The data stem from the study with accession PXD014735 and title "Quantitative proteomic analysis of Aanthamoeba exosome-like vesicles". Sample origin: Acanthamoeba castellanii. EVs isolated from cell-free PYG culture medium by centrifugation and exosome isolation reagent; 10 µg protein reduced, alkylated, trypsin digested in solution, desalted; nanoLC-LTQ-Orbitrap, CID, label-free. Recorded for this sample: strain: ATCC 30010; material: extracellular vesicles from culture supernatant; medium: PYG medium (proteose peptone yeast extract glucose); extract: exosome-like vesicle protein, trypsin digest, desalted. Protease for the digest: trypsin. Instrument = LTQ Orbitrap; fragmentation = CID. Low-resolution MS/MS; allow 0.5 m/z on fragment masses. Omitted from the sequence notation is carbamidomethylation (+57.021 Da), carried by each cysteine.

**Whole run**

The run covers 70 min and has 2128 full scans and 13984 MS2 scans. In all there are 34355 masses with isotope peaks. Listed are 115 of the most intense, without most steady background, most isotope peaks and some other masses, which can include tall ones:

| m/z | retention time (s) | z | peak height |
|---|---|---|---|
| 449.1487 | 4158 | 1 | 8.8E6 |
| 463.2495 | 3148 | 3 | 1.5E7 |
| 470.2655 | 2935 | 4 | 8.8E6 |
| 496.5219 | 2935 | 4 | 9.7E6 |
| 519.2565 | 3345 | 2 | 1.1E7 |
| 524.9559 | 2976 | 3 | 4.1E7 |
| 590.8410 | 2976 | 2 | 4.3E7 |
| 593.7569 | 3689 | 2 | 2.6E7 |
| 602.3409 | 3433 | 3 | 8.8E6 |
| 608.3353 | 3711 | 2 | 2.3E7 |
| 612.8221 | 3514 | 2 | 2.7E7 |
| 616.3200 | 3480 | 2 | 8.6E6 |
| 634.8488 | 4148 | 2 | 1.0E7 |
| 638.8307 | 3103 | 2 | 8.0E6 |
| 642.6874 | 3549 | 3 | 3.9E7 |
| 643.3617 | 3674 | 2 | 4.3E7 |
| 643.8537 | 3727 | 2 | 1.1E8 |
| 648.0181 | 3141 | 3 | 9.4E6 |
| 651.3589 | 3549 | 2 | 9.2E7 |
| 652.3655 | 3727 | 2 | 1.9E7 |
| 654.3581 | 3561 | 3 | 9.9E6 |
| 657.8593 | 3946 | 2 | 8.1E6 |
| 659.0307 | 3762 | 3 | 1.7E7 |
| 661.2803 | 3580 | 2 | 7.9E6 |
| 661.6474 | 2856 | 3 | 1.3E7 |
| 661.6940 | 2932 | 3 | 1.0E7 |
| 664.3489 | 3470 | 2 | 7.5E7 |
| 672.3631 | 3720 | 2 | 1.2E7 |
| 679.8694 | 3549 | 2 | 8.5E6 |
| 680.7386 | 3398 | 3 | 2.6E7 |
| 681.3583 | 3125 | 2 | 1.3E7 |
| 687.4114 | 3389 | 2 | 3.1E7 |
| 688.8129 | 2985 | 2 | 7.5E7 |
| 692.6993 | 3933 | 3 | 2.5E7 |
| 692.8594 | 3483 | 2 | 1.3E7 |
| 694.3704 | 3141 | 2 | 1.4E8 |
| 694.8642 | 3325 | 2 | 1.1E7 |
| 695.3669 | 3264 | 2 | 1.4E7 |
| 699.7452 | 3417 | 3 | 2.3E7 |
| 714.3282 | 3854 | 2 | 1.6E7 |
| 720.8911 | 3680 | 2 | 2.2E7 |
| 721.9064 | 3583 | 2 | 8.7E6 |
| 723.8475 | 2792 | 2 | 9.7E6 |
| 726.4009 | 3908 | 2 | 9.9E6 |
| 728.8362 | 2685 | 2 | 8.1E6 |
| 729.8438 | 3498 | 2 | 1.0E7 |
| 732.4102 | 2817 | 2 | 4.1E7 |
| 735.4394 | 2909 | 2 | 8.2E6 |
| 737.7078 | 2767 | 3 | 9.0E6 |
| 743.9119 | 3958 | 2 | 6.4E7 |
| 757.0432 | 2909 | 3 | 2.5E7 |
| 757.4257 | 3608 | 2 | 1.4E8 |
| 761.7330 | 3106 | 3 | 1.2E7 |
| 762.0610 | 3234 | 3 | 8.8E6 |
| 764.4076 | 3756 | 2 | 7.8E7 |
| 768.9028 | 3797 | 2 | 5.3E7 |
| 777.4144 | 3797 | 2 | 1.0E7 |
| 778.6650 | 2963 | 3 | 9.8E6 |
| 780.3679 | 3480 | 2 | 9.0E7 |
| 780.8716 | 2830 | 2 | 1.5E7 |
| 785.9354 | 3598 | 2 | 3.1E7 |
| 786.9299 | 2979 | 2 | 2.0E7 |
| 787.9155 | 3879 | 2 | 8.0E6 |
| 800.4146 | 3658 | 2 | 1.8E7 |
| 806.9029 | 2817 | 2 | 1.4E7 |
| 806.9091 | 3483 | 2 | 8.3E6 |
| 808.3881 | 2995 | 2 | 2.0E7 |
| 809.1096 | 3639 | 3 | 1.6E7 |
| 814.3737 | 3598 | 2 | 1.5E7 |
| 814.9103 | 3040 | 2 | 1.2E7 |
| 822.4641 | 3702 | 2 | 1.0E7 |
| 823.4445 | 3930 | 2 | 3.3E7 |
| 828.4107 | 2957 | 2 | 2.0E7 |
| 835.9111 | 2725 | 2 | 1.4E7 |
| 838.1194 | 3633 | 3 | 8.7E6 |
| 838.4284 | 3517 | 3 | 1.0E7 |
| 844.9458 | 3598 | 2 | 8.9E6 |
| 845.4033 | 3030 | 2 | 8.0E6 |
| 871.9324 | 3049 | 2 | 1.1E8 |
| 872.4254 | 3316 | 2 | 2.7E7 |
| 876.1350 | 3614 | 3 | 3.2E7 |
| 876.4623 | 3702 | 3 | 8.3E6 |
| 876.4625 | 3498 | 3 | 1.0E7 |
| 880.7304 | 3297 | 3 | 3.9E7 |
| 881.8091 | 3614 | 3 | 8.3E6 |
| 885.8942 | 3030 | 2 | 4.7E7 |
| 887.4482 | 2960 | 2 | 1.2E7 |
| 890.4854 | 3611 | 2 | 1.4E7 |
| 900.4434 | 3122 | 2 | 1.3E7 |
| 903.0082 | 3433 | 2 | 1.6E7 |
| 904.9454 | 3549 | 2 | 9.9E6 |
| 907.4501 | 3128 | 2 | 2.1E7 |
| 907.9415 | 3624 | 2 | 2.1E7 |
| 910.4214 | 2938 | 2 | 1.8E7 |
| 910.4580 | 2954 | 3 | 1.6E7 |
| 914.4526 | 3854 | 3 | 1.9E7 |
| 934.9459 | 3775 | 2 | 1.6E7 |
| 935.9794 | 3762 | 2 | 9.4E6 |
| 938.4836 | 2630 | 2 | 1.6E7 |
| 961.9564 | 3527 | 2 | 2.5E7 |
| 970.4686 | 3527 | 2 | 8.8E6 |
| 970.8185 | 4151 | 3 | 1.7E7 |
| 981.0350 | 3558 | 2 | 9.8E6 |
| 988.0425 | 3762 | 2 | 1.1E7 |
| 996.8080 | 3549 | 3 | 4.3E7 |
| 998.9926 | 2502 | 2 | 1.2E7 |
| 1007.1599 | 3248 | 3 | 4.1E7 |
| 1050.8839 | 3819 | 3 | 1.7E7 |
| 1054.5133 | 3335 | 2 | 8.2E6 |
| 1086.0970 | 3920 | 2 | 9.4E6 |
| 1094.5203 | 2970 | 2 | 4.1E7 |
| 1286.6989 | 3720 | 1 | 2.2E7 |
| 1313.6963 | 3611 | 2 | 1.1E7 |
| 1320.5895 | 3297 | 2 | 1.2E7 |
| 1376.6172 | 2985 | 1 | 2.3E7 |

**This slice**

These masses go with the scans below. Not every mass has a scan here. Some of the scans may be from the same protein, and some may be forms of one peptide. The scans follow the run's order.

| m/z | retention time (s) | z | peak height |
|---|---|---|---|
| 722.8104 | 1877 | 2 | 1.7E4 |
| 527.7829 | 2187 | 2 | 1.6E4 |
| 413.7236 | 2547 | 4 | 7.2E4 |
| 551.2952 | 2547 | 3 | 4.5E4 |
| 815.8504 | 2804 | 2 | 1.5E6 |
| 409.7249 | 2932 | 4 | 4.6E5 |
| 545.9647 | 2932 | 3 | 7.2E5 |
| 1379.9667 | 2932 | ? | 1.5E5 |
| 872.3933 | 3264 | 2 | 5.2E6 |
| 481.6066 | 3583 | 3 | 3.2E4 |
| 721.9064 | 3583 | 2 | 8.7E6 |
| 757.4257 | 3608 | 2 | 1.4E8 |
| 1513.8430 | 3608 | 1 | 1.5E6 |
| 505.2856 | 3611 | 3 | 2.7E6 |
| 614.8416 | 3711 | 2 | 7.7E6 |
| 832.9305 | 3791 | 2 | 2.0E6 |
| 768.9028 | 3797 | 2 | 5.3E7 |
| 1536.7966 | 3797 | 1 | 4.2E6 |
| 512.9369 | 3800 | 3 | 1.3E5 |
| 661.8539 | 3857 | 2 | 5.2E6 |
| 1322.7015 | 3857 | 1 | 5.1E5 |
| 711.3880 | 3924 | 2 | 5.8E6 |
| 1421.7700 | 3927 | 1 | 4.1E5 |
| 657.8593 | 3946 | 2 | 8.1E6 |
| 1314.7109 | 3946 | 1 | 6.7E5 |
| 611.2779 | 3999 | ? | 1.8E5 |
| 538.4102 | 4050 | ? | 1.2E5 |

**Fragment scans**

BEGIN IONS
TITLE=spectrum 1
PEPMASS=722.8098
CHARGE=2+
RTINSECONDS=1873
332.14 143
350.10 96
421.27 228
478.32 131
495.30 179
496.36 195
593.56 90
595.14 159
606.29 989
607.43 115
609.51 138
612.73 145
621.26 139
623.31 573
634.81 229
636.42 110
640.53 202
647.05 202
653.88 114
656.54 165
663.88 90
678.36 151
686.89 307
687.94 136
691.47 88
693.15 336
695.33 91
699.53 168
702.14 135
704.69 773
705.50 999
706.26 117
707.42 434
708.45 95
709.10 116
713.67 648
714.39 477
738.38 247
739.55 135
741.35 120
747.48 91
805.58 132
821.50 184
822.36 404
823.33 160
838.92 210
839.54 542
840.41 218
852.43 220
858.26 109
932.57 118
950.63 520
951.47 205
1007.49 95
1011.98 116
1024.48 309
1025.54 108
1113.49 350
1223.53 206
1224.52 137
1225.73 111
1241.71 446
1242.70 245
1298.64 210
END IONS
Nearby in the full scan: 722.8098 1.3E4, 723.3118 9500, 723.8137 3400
Assignment: YWAGQTDQYQGQ
Reliability: almost certain
Competing matches: none
Source protein: Carboxylic ester hydrolase (ACA1_183640, L8H9L6)
Peak assignments: 495.30 y_4+; 623.31 y_5+; 738.38 y_6+; 839.54 y_7+; 1024.48 y_9+; 350.10 b_2+; 421.27 b_3+; 478.32 b_4+; 606.29 b_5+; 707.42 b_6+; 822.36 b_7+; 1113.49 b_9+; 1241.71 b_10+; 1298.64 b_11+; 1007.49 y_9-NH3+; 1223.53 b_10-H2O+; 332.14 y_3+ or b_2-H2O+; 713.67 precursor-H2O++; 607.43 b_5+ 13C; 708.45 b_6+ 13C; 739.55 y_6+ 13C; 823.33 b_7+ 13C; 840.41 y_7+ 13C; 1025.54 y_9+ 13C; 1242.70 b_10+ 13C

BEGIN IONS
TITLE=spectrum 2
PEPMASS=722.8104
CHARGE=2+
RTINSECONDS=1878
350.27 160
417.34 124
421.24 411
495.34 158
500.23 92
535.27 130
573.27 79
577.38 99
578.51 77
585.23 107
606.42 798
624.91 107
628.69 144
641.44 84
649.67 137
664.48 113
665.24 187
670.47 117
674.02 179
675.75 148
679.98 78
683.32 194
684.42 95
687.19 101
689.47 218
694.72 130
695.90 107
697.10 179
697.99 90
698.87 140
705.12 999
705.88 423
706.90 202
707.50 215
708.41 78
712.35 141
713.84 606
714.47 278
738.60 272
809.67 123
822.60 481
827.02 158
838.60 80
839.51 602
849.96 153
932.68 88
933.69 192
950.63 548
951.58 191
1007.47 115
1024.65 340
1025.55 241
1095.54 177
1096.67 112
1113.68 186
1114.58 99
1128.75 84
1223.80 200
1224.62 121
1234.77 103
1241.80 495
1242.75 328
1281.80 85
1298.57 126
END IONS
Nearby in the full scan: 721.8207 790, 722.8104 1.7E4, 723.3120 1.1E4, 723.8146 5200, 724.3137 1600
The same precursor as scan 1 and at about the same time. The peaks in common include that scan's b_6+, b_7+, b_9+, b_10+, y_4+, y_6+, y_7+ and y_9+.
Assignment: YWAGQTDQYQGQ
Reliability: almost certain
Competing matches: none
Source protein: Carboxylic ester hydrolase (ACA1_183640, L8H9L6)
Peak assignments: 495.34 y_4+; 738.60 y_6+; 839.51 y_7+; 1024.65 y_9+; 1281.80 y_11+; 350.27 b_2+; 421.24 b_3+; 606.42 b_5+; 707.50 b_6+; 822.60 b_7+; 950.63 b_8+; 1113.68 b_9+; 1241.80 b_10+; 689.47 b_6-H2O+; 932.68 b_8-H2O+; 1223.80 b_10-H2O+; 1095.54 y_10+ or b_9-H2O+; 713.84 precursor-H2O++; 708.41 b_6+ 13C; 951.58 b_8+ 13C; 1025.55 y_9+ 13C; 1114.58 b_9+ 13C; 1224.62 b_10-H2O+ 13C; 1242.75 b_10+ 13C

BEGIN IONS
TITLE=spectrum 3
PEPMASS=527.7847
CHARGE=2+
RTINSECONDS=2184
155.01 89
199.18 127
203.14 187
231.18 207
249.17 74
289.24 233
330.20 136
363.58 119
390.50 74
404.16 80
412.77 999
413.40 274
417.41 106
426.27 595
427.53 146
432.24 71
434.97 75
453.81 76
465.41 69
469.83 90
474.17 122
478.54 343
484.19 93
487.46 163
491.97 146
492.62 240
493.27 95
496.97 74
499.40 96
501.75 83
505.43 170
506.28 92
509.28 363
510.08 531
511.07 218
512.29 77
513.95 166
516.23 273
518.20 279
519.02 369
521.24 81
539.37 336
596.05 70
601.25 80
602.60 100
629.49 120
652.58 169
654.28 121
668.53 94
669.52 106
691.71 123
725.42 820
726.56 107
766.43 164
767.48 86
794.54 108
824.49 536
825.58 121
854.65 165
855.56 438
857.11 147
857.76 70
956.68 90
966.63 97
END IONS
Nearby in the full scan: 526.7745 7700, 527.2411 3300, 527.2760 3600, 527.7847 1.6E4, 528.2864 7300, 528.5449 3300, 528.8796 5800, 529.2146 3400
Assignment: VMVWIHGGR
Reliability: almost certain
Competing matches: none
Source protein: Carboxylic ester hydrolase (ACA1_183640, L8H9L6)
Peak assignments: 289.24 y_3+; 426.27 y_4+; 539.37 y_5+; 725.42 y_6+; 824.49 y_7+; 412.77 y_7++; 478.54 y_8++; 231.18 b_2+; 330.20 b_3+; 516.23 b_4+; 629.49 b_5+; 766.43 b_6+; 203.14 a_2+; 519.02 precursor-H2O++; 726.56 y_6+ 13C; 767.48 b_6+ 13C; 825.58 y_7+ 13C

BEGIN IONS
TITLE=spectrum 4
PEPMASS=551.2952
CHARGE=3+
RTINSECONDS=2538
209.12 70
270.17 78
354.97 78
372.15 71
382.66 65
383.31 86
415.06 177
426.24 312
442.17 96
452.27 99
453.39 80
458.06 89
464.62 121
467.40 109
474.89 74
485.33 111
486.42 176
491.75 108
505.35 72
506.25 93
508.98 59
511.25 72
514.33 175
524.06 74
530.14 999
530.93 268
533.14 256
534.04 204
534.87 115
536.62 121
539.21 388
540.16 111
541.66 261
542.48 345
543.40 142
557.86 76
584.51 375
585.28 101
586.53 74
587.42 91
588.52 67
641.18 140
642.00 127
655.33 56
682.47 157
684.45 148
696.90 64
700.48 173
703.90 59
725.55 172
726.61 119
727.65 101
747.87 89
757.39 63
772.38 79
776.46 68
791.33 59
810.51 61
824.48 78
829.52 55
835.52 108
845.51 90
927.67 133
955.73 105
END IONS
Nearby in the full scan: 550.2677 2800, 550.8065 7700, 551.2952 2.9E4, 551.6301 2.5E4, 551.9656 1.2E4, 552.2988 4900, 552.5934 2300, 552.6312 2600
Relative to scan 3, the neutral mass is about 597.31 Da heavier. The peaks in common include that scan's y_4+, y_5+, y_6+ and y_7+. Moved by the same mass: that scan's b_3+ to 927.67 (b_9+ here).
Assignment: AGDKLPVM[Oxidation]VWIHGGR
Reliability: almost certain
Competing matches: none
Source protein: Carboxylic ester hydrolase (ACA1_183640, L8H9L6)
Peak assignments: 426.24 y_4+; 539.21 y_5+; 725.55 y_6+; 824.48 y_7+; 486.42 y_8++; 584.51 y_10++; 641.18 y_11++; 372.15 b_4+; 485.33 b_5+; 415.06 b_8++; 927.67 b_9+; 464.62 b_9++; 682.47 b_12++; 467.40 b_5-H2O+; 810.51 b_8-H2O+; 540.16 y_5+ 13C

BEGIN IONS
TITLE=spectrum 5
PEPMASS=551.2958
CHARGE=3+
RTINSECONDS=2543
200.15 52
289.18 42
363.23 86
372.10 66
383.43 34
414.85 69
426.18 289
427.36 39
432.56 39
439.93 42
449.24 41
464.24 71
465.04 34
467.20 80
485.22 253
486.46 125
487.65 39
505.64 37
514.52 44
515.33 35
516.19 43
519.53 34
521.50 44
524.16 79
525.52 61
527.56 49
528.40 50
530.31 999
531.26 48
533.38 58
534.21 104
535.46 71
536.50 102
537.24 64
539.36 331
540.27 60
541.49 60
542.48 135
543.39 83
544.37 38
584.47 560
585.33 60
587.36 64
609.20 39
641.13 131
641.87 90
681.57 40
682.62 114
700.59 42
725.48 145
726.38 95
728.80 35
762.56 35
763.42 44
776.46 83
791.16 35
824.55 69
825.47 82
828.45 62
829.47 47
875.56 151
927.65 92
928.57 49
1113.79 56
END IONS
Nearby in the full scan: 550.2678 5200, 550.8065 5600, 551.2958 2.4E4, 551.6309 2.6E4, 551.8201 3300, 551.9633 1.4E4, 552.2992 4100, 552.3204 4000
The same precursor as scan 4 and at about the same time. Recurring here: that scan's b_9+, b_12++, y_4+, y_5+, y_6+, y_7+, y_10++ and y_11++.
Assignment: AGDKLPVM[Oxidation]VWIHGGR
Reliability: almost certain
Competing matches: none
Source protein: Carboxylic ester hydrolase (ACA1_183640, L8H9L6)
Peak assignments: 289.18 y_3+; 426.18 y_4+; 539.36 y_5+; 725.48 y_6+; 363.23 y_6++; 824.55 y_7+; 584.47 y_10++; 641.13 y_11++; 762.56 y_13++; 791.16 y_14++; 372.10 b_4+; 485.22 b_5+; 681.57 b_7+; 828.45 b_8+; 414.85 b_8++; 927.65 b_9+; 1113.79 b_10+; 682.62 b_12++; 467.20 b_5-H2O+; 427.36 y_4+ 13C; 540.27 y_5+ 13C; 928.57 b_9+ 13C

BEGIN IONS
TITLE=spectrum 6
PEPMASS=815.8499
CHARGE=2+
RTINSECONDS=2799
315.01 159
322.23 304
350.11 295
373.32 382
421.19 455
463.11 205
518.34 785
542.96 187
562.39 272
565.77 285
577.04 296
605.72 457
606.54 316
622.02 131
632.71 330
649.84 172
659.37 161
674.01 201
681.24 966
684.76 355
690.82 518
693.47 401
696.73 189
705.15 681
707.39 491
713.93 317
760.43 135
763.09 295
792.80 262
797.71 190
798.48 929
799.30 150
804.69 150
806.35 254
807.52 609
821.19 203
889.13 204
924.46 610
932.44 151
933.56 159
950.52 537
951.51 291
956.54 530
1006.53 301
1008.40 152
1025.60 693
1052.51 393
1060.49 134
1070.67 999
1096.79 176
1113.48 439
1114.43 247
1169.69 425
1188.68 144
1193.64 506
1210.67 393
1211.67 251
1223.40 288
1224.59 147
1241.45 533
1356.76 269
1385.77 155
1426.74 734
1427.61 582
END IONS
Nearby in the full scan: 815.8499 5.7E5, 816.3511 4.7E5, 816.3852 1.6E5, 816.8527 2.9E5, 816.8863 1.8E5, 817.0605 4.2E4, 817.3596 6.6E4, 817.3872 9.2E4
Against scan 2, this peptide measures about 186.08 Da heavier. Recurring here: that scan's b_2+, b_3+, b_6+, b_8+, b_9+ and b_10+. Moved by the same mass: scan 2's y_4+ to 681.24 (y_5+ here), y_6+ to 924.46 (y_7+ here), y_7+ to 1025.60 (y_8+ here), y_9+ to 1210.67 (y_10+ here).
Assignment: YWAGQTDQYQGQW
Reliability: almost certain
Competing matches: none
Source protein: Carboxylic ester hydrolase (ACA1_183640, L8H9L6)
Peak assignments: 518.34 y_4+; 681.24 y_5+; 924.46 y_7+; 1025.60 y_8+; 1210.67 y_10+; 350.11 b_2+; 421.19 b_3+; 707.39 b_6+; 950.52 b_8+; 1113.48 b_9+; 1241.45 b_10+; 1426.74 b_12+; 1008.40 y_8-NH3+; 932.44 b_8-H2O+; 933.56 b_8-NH3+; 322.23 a_2+; 951.51 b_8+ 13C; 1114.43 b_9+ 13C; 1211.67 y_10+ 13C; 1427.61 b_12+ 13C

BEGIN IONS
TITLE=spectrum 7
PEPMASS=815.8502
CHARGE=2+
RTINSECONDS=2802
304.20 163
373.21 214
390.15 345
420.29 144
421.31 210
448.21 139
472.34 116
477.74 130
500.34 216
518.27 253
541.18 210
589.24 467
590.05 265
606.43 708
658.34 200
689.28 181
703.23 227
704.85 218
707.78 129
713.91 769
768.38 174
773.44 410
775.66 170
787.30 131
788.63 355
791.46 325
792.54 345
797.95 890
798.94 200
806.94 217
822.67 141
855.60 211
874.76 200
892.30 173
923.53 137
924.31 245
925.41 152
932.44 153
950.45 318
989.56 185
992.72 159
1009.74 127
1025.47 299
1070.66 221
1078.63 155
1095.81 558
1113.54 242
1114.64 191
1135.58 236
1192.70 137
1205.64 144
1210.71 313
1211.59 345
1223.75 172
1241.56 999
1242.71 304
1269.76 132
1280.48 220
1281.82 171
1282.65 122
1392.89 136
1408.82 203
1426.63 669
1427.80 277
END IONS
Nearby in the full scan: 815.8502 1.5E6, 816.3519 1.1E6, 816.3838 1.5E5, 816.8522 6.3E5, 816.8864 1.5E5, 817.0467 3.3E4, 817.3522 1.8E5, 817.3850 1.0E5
The same precursor as scan 6 and at about the same time. The peaks in common include scan 6's b_8+, b_9+, b_10+, b_12+, y_4+, y_7+, y_8+ and y_10+.
Assignment: YWAGQTDQYQGQW
Reliability: almost certain
Competing matches: none
Source protein: Carboxylic ester hydrolase (ACA1_183640, L8H9L6)
Peak assignments: 390.15 y_3+; 518.27 y_4+; 924.31 y_7+; 1025.47 y_8+; 1210.71 y_10+; 421.31 b_3+; 606.43 b_5+; 950.45 b_8+; 1113.54 b_9+; 1241.56 b_10+; 1426.63 b_12+; 373.21 y_3-NH3+; 500.34 y_4-H2O+; 589.24 b_5-NH3+; 689.28 b_6-H2O+; 932.44 b_8-H2O+; 1280.48 b_11-H2O+; 806.94 precursor-H2O++; 925.41 y_7+ 13C; 1114.64 b_9+ 13C; 1242.71 b_10+ 13C; 1427.80 b_12+ 13C

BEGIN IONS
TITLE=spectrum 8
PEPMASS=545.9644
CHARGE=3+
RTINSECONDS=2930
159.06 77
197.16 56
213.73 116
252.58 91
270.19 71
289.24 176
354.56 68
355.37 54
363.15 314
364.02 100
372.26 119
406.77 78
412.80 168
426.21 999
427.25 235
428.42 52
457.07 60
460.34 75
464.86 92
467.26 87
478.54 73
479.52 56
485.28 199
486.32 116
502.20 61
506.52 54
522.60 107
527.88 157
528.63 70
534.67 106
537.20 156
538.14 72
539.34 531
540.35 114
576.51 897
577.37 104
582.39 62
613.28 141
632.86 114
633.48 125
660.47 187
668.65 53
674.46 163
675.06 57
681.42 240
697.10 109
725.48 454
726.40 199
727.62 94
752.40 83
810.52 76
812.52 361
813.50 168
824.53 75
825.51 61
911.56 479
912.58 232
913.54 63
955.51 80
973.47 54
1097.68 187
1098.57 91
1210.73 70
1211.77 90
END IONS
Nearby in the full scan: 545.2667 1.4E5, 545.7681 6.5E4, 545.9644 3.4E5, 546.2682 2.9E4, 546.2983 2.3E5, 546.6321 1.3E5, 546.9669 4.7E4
Compared with scan 4, the neutral mass is about 15.99 Da lighter. The peaks in common include that scan's b_4+, b_5+, y_4+, y_5+, y_6+ and y_7+. Shifted by that mass, divided by the ion's charge: scan 4's b_8++ to 406.77, b_9+ to 911.56, b_12++ to 674.46, y_8++ to 478.54, y_10++ to 576.51.
Assignment: AGDKLPVMVWIHGGR
Reliability: almost certain
Competing matches: none
Source protein: Carboxylic ester hydrolase (ACA1_183640, L8H9L6)
Peak assignments: 289.24 y_3+; 426.21 y_4+; 213.73 y_4++; 539.34 y_5+; 270.19 y_5++; 725.48 y_6+; 363.15 y_6++; 824.53 y_7+; 412.80 y_7++; 955.51 y_8+; 478.54 y_8++; 527.88 y_9++; 576.51 y_10++; 632.86 y_11++; 697.10 y_12++; 522.60 y_14+++; 372.26 b_4+; 485.28 b_5+; 582.39 b_6+; 681.42 b_7+; 812.52 b_8+; 406.77 b_8++; 911.56 b_9+; 1097.68 b_10+; 1210.73 b_11+; 674.46 b_12++; 467.26 b_5-H2O+; 159.06 imm(W); 427.25 y_4+ 13C; 540.35 y_5+ 13C; 726.40 y_6+ 13C; 813.50 b_8+ 13C; 912.58 b_9+ 13C; 1098.57 b_10+ 13C

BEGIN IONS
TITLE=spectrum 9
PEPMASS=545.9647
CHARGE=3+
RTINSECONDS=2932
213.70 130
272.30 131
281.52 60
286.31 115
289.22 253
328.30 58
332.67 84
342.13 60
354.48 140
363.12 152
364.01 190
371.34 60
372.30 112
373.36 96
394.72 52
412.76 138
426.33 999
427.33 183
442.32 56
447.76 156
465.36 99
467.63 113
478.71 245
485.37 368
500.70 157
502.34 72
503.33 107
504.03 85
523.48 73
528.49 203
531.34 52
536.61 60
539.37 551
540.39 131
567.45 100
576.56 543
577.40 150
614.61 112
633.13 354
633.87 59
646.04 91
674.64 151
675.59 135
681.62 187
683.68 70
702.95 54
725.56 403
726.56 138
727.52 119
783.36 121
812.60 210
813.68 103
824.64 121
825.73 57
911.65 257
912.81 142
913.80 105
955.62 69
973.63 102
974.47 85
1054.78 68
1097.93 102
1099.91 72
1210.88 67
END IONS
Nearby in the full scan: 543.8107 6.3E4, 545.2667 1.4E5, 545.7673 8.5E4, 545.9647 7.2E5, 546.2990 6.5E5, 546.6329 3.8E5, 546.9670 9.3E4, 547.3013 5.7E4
Same precursor as scan 8 and at about the same time. Recurring here: scan 8's y_5+, y_6+, y_7+, y_7++, y_8+, y_8++, y_10++ and y_11++.
Assignment: AGDKLPVMVWIHGGR
Reliability: almost certain
Competing matches: none
Source protein: Carboxylic ester hydrolase (ACA1_183640, L8H9L6)
Peak assignments: 289.22 y_3+; 426.33 y_4+; 213.70 y_4++; 539.37 y_5+; 725.56 y_6+; 824.64 y_7+; 412.76 y_7++; 955.62 y_8+; 478.71 y_8++; 1054.78 y_9+; 576.56 y_10++; 633.13 y_11++; 465.36 y_12+++; 783.36 y_14++; 372.30 b_4+; 485.37 b_5+; 681.62 b_7+; 812.60 b_8+; 911.65 b_9+; 1210.88 b_11+; 674.64 b_12++; 702.95 b_13++; 427.33 y_4+ 13C; 540.39 y_5+ 13C; 726.56 y_6+ 13C; 813.68 b_8+ 13C; 825.73 y_7+ 13C; 912.81 b_9+ 13C

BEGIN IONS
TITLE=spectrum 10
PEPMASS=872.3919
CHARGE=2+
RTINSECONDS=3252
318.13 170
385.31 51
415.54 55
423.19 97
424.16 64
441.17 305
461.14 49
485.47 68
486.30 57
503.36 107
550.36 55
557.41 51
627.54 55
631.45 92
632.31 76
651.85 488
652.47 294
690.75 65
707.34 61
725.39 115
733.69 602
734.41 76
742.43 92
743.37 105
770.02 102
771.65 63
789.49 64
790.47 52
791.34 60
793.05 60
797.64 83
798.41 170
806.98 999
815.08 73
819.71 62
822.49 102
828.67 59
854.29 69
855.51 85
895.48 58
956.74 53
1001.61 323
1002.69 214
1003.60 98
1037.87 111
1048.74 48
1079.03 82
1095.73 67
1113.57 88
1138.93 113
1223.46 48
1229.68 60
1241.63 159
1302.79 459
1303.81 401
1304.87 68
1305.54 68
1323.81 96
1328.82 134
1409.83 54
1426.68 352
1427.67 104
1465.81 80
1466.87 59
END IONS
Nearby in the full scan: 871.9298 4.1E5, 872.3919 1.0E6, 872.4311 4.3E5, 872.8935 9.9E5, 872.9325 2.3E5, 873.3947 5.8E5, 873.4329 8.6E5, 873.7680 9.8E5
Against scan 7, this peptide measures about 113.08 Da heavier. Shared peaks include scan 7's b_9+, b_10+ and b_12+. Shifted by that mass: that scan's y_3+ to 503.36 (y_4+ here), y_4+ to 631.45 (y_5+ here), y_7+ to 1037.87 (y_8+ here), y_10+ to 1323.81 (y_11+ here).
Assignment: YWAGQTDQYQGQWL
Reliability: almost certain
Competing matches: none
Source protein: Carboxylic ester hydrolase (ACA1_183640, L8H9L6)
Peak assignments: 318.13 y_2+; 503.36 y_4+; 631.45 y_5+; 1037.87 y_8+; 1323.81 y_11+; 707.34 b_6+; 822.49 b_7+; 1113.57 b_9+; 1241.63 b_10+; 1426.68 b_12+; 485.47 y_4-H2O+; 1095.73 b_9-H2O+; 1409.83 b_12-NH3+; 1427.67 b_12+ 13C

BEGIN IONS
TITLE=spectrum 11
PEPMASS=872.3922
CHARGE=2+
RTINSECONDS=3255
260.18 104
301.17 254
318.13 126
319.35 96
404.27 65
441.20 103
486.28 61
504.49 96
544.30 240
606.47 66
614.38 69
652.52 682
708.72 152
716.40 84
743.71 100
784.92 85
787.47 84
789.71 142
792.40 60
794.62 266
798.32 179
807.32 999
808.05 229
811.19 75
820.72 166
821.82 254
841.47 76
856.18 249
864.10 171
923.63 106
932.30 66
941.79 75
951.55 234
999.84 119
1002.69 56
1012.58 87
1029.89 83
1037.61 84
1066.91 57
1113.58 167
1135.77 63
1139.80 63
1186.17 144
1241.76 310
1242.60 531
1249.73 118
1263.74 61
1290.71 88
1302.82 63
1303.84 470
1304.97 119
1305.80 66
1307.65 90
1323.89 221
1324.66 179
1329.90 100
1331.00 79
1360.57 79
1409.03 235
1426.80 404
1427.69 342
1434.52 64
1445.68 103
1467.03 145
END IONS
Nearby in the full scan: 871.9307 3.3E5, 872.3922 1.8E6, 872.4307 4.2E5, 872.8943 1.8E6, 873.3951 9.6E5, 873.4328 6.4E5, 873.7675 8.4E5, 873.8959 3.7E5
The same precursor as scan 10 and at about the same time. Recurring here: scan 10's b_9+, b_10+, b_12+, y_8+ and y_11+.
Assignment: YWAGQTDQYQGQWL
Reliability: almost certain
Competing matches: none
Source protein: Carboxylic ester hydrolase (ACA1_183640, L8H9L6)
Peak assignments: 794.62 y_6+; 1037.61 y_8+; 1323.89 y_11+; 606.47 b_5+; 1113.58 b_9+; 1241.76 b_10+; 1426.80 b_12+; 614.38 y_5-NH3+; 1249.73 y_10-NH3+; 404.27 b_3-NH3+; 1427.69 b_12+ 13C

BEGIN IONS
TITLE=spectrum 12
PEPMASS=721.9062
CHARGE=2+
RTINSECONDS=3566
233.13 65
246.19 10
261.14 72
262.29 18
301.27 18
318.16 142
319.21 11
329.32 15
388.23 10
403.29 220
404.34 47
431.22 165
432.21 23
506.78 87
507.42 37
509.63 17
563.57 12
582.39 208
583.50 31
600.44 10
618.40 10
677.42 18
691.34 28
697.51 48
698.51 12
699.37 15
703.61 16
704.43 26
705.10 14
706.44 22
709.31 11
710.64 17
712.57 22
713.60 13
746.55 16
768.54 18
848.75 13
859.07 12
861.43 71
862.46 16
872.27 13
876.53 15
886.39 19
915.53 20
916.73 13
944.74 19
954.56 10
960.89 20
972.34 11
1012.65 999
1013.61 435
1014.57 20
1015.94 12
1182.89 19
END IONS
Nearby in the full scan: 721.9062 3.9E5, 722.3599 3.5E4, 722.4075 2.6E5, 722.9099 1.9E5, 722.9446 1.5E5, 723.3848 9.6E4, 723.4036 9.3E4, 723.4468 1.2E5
Assignment: FLGIPFADPPLGAK
Reliability: almost certain
Competing matches: none
Source protein: Carboxylic ester hydrolase (ACA1_183640, L8H9L6)
Peak assignments: 582.39 y_6+; 697.51 y_7+; 1012.65 y_10+; 506.78 y_10++; 261.14 b_2+; 318.16 b_3+; 431.22 b_4+; 861.43 b_8+; 233.13 a_2+; 403.29 a_4+; 432.21 b_4+ 13C; 583.50 y_6+ 13C; 698.51 y_7+ 13C; 862.46 b_8+ 13C; 1013.61 y_10+ 13C

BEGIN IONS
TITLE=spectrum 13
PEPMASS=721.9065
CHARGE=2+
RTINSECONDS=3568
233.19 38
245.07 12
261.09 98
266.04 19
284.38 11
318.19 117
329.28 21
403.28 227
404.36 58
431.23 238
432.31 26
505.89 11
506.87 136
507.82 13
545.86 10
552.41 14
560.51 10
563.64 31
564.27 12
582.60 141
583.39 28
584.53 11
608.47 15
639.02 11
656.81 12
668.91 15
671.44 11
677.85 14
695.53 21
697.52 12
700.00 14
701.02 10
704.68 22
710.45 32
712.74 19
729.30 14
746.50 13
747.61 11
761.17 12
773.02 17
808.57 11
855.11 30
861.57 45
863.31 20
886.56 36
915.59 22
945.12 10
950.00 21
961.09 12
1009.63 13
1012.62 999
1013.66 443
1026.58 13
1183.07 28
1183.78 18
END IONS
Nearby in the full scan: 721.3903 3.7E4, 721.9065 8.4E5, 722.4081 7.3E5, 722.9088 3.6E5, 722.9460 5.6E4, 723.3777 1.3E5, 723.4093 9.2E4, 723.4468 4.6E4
Same precursor as scan 12 and at about the same time. Recurring here: scan 12's b_2+, b_3+, b_4+, b_8+, y_6+, y_10+ and y_10++.
Assignment: FLGIPFADPPLGAK
Reliability: highly likely
Competing matches: none
Source protein: Carboxylic ester hydrolase (ACA1_183640, L8H9L6)
Peak assignments: 582.60 y_6+; 915.59 y_9+; 1012.62 y_10+; 506.87 y_10++; 563.64 y_11++; 261.09 b_2+; 318.19 b_3+; 431.23 b_4+; 861.57 b_8+; 233.19 a_2+; 403.28 a_4+; 432.31 b_4+ 13C; 1013.66 y_10+ 13C

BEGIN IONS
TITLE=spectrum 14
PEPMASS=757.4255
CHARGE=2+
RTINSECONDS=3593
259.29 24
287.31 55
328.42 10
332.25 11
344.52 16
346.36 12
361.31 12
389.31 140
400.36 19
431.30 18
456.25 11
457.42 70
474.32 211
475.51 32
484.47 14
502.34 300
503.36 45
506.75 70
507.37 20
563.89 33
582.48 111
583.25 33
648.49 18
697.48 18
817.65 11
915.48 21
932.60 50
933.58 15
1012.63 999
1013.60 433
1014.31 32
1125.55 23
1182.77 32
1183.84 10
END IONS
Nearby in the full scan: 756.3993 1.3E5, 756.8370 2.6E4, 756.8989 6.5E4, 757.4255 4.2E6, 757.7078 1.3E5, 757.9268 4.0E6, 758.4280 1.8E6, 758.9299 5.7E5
Against scan 13, this peptide measures about 71.04 Da heavier. Recurring here: that scan's y_6+, y_9+, y_10+ and y_10++. Shifted by that mass: that scan's b_2+ to 332.25 (b_3+ here), b_3+ to 389.31 (b_4+ here), b_4+ to 502.34 (b_5+ here), b_8+ to 932.60 (b_9+ here).
Assignment: AFLGIPFADPPLGAK
Reliability: almost certain
Competing matches: none
Source protein: Carboxylic ester hydrolase (ACA1_183640, L8H9L6)
Peak assignments: 582.48 y_6+; 915.48 y_9+; 1012.63 y_10+; 506.75 y_10++; 1182.77 y_12+; 332.25 b_3+; 389.31 b_4+; 502.34 b_5+; 932.60 b_9+; 474.32 a_5+; 503.36 b_5+ 13C; 933.58 b_9+ 13C; 1013.60 y_10+ 13C; 1183.84 y_12+ 13C

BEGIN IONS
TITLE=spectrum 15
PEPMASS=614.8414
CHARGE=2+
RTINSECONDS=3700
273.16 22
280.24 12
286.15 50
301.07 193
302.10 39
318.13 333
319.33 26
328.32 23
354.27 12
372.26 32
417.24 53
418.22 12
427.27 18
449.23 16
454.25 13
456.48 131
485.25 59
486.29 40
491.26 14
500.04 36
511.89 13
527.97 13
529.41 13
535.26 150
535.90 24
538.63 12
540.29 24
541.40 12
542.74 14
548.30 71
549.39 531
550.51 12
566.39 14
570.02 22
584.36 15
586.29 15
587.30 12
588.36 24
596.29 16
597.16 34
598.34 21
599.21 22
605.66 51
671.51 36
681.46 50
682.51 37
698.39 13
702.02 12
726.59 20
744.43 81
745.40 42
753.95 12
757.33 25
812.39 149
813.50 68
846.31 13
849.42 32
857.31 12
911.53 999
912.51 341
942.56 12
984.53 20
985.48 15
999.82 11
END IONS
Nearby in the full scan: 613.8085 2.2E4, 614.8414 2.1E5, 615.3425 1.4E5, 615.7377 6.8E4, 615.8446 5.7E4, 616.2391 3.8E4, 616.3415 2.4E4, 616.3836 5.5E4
Relative to scan 8, this peptide measures about 407.20 Da lighter. Recurring here: scan 8's b_4+, b_5+, b_7+, b_8+ and b_9+. Moved by the same mass: that scan's y_6+ to 318.13 (y_2+ here), y_7+ to 417.24 (y_3+ here), y_8+ to 548.30 (y_4+ here).
Assignment: AGDKLPVMVWI
Reliability: almost certain
Competing matches: none
Source protein: Carboxylic ester hydrolase (ACA1_183640, L8H9L6)
Peak assignments: 318.13 y_2+; 417.24 y_3+; 548.30 y_4+; 744.43 y_6+; 372.26 b_4+; 485.25 b_5+; 681.46 b_7+; 812.39 b_8+; 911.53 b_9+; 456.48 b_9++; 549.39 b_10++; 301.07 y_2-NH3+; 418.22 y_3+ 13C; 745.40 y_6+ 13C; 813.50 b_8+ 13C; 912.51 b_9+ 13C

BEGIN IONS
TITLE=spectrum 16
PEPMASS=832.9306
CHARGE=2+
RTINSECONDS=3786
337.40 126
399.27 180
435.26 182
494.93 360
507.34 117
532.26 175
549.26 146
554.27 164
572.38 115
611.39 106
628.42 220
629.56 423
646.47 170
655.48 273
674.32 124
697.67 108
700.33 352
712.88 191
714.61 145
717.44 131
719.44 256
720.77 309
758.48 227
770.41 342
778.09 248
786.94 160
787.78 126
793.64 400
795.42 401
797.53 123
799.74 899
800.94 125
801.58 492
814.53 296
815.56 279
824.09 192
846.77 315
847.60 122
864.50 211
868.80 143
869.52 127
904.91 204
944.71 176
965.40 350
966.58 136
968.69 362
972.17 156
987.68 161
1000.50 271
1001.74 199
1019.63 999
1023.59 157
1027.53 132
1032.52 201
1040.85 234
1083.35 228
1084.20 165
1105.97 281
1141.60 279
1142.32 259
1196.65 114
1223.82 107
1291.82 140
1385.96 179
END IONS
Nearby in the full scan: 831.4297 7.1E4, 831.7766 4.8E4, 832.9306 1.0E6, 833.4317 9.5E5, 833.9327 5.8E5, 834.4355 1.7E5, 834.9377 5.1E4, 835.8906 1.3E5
Assignment: LNTLGFFATPELVDAG
Reliability: more likely than not
Competing matches: none
Source protein: Carboxylic ester hydrolase (ACA1_183640, L8H9L6), if the peptide is right
Peak assignments: 700.33 y_7+; 801.58 y_8+; 1019.63 y_10+; 1223.82 y_12+; 646.47 b_6+; 793.64 b_7+; 864.50 b_8+; 965.40 b_9+; 628.42 b_6-H2O+; 629.56 b_6-NH3+; 1385.96 b_13-H2O+; 824.09 precursor-H2O++; 966.58 b_9+ 13C

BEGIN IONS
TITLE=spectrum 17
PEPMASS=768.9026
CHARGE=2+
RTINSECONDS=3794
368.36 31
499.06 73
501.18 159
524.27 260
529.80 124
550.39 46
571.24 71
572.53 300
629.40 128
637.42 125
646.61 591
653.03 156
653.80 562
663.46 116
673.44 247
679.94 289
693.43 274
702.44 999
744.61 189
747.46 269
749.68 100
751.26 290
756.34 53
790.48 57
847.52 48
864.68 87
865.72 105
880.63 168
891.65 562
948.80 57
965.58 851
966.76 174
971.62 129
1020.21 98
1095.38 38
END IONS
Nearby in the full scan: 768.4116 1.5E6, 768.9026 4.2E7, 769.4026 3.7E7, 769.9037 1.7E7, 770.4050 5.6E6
Assignment: LNTLGFFATPELVD
Reliability: highly likely
Competing matches: none
Source protein: Carboxylic ester hydrolase (ACA1_183640, L8H9L6)
Peak assignments: 572.53 y_5+; 673.44 y_6+; 744.61 y_7+; 891.65 y_8+; 646.61 b_6+; 864.68 b_8+; 965.58 b_9+; 629.40 b_6-NH3+; 847.52 b_8-NH3+; 948.80 b_9-NH3+; 966.76 b_9+ 13C

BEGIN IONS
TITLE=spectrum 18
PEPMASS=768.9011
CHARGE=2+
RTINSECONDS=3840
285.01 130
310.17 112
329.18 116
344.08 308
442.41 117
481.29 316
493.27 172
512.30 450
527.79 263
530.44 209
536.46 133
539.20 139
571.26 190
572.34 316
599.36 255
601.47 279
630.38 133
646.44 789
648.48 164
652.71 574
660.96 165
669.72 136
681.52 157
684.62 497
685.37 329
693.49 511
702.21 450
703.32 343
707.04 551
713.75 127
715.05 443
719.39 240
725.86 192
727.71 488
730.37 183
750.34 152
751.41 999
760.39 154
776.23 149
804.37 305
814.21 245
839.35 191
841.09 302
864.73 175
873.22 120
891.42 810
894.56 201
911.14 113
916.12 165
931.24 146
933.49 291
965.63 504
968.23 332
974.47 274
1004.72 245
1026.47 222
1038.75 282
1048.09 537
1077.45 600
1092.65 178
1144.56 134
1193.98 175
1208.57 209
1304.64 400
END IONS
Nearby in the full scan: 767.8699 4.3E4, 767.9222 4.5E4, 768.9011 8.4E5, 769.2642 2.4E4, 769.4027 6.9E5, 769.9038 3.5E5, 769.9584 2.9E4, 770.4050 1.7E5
Same precursor as scan 17. Shared peaks include that scan's b_6+, b_9+, y_5+ and y_8+.
Assignment: LNTLGFFATPELVD
Reliability: almost certain
Competing matches: none
Source protein: Carboxylic ester hydrolase (ACA1_183640, L8H9L6)
Peak assignments: 572.34 y_5+; 891.42 y_8+; 1038.75 y_9+; 1208.57 y_11+; 329.18 b_3+; 442.41 b_4+; 646.44 b_6+; 965.63 b_9+; 1304.64 b_12+; 481.29 b_5-H2O+

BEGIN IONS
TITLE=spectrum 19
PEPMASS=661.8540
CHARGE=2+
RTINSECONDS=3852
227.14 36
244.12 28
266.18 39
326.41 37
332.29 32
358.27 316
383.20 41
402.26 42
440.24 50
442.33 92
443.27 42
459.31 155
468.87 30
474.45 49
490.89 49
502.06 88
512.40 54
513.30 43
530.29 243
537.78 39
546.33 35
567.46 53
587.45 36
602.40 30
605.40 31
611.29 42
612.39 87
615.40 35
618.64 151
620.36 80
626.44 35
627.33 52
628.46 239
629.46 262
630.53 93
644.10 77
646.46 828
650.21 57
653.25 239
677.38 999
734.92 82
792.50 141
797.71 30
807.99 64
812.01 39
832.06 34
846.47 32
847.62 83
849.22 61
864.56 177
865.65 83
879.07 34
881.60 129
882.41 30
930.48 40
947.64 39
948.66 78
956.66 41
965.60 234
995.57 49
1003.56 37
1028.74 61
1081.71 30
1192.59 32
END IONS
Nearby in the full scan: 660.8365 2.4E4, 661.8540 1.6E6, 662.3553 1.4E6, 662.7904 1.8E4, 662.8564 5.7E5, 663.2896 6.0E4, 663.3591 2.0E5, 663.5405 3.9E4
Against scan 18, this peptide measures about 214.09 Da lighter. Recurring here: that scan's b_4+, b_6+ and b_9+. Shifted by that mass: that scan's y_5+ to 358.27 (y_3+ here), y_8+ to 677.38 (y_6+ here).
Assignment: LNTLGFFATPEL
Reliability: highly likely
Competing matches: none
Source protein: Carboxylic ester hydrolase (ACA1_183640, L8H9L6)
Peak assignments: 358.27 y_3+; 459.31 y_4+; 530.29 y_5+; 677.38 y_6+; 881.60 y_8+; 442.33 b_4+; 646.46 b_6+; 864.56 b_8+; 965.60 b_9+; 512.40 y_5-H2O+; 1192.59 y_11-NH3+; 628.46 b_6-H2O+; 629.46 b_6-NH3+; 846.47 b_8-H2O+; 947.64 b_9-H2O+; 653.25 precursor-H2O++; 630.53 b_6-NH3+ 13C; 865.65 b_8+ 13C; 882.41 y_8+ 13C

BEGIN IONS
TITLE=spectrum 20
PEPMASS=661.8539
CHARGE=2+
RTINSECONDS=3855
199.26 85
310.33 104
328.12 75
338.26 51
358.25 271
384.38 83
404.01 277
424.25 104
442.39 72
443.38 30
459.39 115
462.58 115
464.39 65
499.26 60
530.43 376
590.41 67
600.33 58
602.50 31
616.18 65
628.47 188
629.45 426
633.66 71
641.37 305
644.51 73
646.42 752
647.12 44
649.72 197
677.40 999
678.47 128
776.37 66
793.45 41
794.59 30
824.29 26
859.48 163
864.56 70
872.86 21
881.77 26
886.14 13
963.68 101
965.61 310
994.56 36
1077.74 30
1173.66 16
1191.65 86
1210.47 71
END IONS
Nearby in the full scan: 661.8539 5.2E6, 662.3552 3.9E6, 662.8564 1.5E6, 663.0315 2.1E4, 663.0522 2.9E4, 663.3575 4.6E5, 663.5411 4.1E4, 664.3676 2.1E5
The same precursor as scan 19 and at about the same time. The peaks in common include that scan's b_4+, b_6+, b_8+, b_9+, y_3+, y_4+, y_5+ and y_6+.
Assignment: LNTLGFFATPEL
Reliability: almost certain
Competing matches: none
Source protein: Carboxylic ester hydrolase (ACA1_183640, L8H9L6)
Peak assignments: 358.25 y_3+; 459.39 y_4+; 530.43 y_5+; 677.40 y_6+; 994.56 y_9+; 442.39 b_4+; 499.26 b_5+; 646.42 b_6+; 793.45 b_7+; 864.56 b_8+; 965.61 b_9+; 1191.65 b_11+; 1077.74 y_10-H2O+; 424.25 b_4-H2O+; 628.47 b_6-H2O+; 629.45 b_6-NH3+; 776.37 b_7-NH3+; 1173.66 b_11-H2O+; 443.38 b_4+ 13C; 678.47 y_6+ 13C

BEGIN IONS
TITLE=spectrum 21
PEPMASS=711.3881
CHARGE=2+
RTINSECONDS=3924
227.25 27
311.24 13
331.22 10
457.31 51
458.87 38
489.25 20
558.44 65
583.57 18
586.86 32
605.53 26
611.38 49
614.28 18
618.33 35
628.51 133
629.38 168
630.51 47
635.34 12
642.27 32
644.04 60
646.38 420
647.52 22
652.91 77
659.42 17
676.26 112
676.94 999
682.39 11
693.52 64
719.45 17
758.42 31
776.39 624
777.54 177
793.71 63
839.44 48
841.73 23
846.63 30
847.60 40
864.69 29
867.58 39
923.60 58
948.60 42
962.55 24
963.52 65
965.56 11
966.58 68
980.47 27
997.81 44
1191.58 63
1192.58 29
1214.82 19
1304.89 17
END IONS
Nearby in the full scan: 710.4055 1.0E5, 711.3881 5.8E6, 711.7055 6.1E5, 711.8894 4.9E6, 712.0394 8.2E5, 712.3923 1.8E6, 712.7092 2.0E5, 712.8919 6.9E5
Relative to scan 19, the neutral mass is about 99.07 Da heavier. Recurring here: that scan's b_6+, b_8+ and b_9+. Shifted by that mass: that scan's y_3+ to 457.31 (y_4+ here), y_4+ to 558.44 (y_5+ here), y_5+ to 629.38 (y_6+ here), y_6+ to 776.39 (y_7+ here), y_8+ to 980.47 (y_9+ here).
Assignment: LNTLGFFATPELV
Reliability: almost certain
Competing matches: none
Source protein: Carboxylic ester hydrolase (ACA1_183640, L8H9L6)
Peak assignments: 457.31 y_4+; 558.44 y_5+; 629.38 y_6+; 776.39 y_7+; 923.60 y_8+; 980.47 y_9+; 646.38 b_6+; 793.71 b_7+; 864.69 b_8+; 965.56 b_9+; 1191.58 b_11+; 611.38 y_6-H2O+; 758.42 y_7-H2O+; 962.55 y_9-H2O+; 311.24 b_3-H2O+; 628.51 b_6-H2O+; 846.63 b_8-H2O+; 847.60 b_8-NH3+; 948.60 b_9-NH3+; 618.33 a_6+; 630.51 y_6+ 13C; 647.52 b_6+ 13C; 777.54 y_7+ 13C; 1192.58 b_11+ 13C

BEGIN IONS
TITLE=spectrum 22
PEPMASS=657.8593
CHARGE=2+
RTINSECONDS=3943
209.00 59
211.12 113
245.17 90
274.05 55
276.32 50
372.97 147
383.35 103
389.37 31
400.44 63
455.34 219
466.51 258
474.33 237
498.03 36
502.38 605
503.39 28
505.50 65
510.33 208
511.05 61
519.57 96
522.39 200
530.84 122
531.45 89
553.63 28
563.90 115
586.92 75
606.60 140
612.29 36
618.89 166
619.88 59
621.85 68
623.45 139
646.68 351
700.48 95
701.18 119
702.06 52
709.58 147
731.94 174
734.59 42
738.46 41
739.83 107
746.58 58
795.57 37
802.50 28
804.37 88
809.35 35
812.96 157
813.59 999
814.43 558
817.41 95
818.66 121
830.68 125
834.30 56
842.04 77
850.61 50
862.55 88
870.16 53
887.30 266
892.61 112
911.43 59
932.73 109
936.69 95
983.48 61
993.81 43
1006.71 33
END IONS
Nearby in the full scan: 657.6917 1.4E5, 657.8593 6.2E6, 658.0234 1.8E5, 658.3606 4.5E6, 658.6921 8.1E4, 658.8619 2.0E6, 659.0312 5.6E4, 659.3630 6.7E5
Compared with scan 14, this peptide measures about 199.13 Da lighter. Recurring here: that scan's b_4+, b_5+ and b_9+. Moved by the same mass: scan 14's y_6+ to 383.35 (y_4+ here), y_10+ to 813.59 (y_8+ here), y_12+ to 983.48 (y_10+ here).
Assignment: AFLGIPFADPPLG
Reliability: almost certain
Competing matches: none
Source protein: Carboxylic ester hydrolase (ACA1_183640, L8H9L6)
Peak assignments: 383.35 y_4+; 813.59 y_8+; 983.48 y_10+; 389.37 b_4+; 502.38 b_5+; 746.58 b_7+; 817.41 b_8+; 932.73 b_9+; 795.57 y_8-H2O+; 474.33 a_5+; 503.39 b_5+ 13C; 814.43 y_8+ 13C

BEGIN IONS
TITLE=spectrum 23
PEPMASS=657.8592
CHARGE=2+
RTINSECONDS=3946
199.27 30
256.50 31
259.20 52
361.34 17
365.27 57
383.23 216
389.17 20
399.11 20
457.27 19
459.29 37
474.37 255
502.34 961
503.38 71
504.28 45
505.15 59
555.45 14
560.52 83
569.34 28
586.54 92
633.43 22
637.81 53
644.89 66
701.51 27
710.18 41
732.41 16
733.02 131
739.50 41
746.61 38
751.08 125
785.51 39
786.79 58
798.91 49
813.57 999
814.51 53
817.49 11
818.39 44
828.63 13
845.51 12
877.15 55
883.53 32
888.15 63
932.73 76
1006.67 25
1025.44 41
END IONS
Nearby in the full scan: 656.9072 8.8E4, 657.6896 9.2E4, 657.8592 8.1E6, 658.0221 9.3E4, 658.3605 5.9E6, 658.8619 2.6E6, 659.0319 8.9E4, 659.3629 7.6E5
Same precursor as scan 22 and at about the same time. Shared peaks include scan 22's b_4+, b_5+, b_7+, b_8+, b_9+, y_4+ and y_8+.
Assignment: AFLGIPFADPPLG
Reliability: more likely than not
Competing matches: none
Source protein: Carboxylic ester hydrolase (ACA1_183640, L8H9L6), if the peptide is right
Peak assignments: 383.23 y_4+; 569.34 y_6+; 813.57 y_8+; 389.17 b_4+; 502.34 b_5+; 746.61 b_7+; 817.49 b_8+; 932.73 b_9+; 365.27 y_4-H2O+; 474.37 a_5+; 503.38 b_5+ 13C; 814.51 y_8+ 13C

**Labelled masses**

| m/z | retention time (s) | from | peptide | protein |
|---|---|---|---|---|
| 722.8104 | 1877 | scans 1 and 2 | YWAGQTDQYQGQ | Carboxylic ester hydrolase (L8H9L6) |
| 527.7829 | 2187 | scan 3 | VMVWIHGGR | Carboxylic ester hydrolase (L8H9L6) |
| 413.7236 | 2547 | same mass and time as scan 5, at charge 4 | AGDKLPVM[Oxidation]VWIHGGR | Carboxylic ester hydrolase (L8H9L6) |
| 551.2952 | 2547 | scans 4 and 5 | AGDKLPVM[Oxidation]VWIHGGR | Carboxylic ester hydrolase (L8H9L6) |
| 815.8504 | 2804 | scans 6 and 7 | YWAGQTDQYQGQW | Carboxylic ester hydrolase (L8H9L6) |
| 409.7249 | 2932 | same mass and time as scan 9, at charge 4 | AGDKLPVMVWIHGGR | Carboxylic ester hydrolase (L8H9L6) |
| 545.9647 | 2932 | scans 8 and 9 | AGDKLPVMVWIHGGR | Carboxylic ester hydrolase (L8H9L6) |
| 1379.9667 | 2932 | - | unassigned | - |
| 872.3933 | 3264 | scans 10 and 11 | YWAGQTDQYQGQWL | Carboxylic ester hydrolase (L8H9L6) |
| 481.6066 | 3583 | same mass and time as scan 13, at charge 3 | FLGIPFADPPLGAK | Carboxylic ester hydrolase (L8H9L6) |
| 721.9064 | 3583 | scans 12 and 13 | FLGIPFADPPLGAK | Carboxylic ester hydrolase (L8H9L6) |
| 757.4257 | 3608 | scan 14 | AFLGIPFADPPLGAK | Carboxylic ester hydrolase (L8H9L6) |
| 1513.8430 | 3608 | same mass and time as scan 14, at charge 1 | AFLGIPFADPPLGAK | Carboxylic ester hydrolase (L8H9L6) |
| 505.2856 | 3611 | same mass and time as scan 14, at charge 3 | AFLGIPFADPPLGAK | Carboxylic ester hydrolase (L8H9L6) |
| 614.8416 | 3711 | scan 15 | AGDKLPVMVWI | Carboxylic ester hydrolase (L8H9L6) |
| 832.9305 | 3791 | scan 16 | LNTLGFFATPELVDAG (uncertain) | Carboxylic ester hydrolase (L8H9L6), if the peptide is right |
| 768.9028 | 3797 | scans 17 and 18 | LNTLGFFATPELVD | Carboxylic ester hydrolase (L8H9L6) |
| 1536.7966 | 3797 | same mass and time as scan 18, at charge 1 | LNTLGFFATPELVD | Carboxylic ester hydrolase (L8H9L6) |
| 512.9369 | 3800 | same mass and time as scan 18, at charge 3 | LNTLGFFATPELVD | Carboxylic ester hydrolase (L8H9L6) |
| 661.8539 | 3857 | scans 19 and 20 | LNTLGFFATPEL | Carboxylic ester hydrolase (L8H9L6) |
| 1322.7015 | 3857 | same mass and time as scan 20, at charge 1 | LNTLGFFATPEL | Carboxylic ester hydrolase (L8H9L6) |
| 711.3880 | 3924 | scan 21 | LNTLGFFATPELV | Carboxylic ester hydrolase (L8H9L6) |
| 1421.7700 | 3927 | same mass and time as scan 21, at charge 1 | LNTLGFFATPELV | Carboxylic ester hydrolase (L8H9L6) |
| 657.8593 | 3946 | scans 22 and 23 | AFLGIPFADPPLG | Carboxylic ester hydrolase (L8H9L6) |
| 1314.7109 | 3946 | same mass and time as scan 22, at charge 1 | AFLGIPFADPPLG | Carboxylic ester hydrolase (L8H9L6) |
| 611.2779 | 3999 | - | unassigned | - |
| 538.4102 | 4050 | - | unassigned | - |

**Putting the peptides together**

- Scans 1, 2, 3, 4, 5, 6, 7, 8, 9, 10, 11, 12, 13, 14, 15, 17, 18, 19, 20, 21 and 22: 12 peptides of Carboxylic ester hydrolase (ACA1_183640, L8H9L6). These scans cover residues 51-65, 113-141 and 156-169 of its 525 residues. Scans 16 and 23 may belong here too.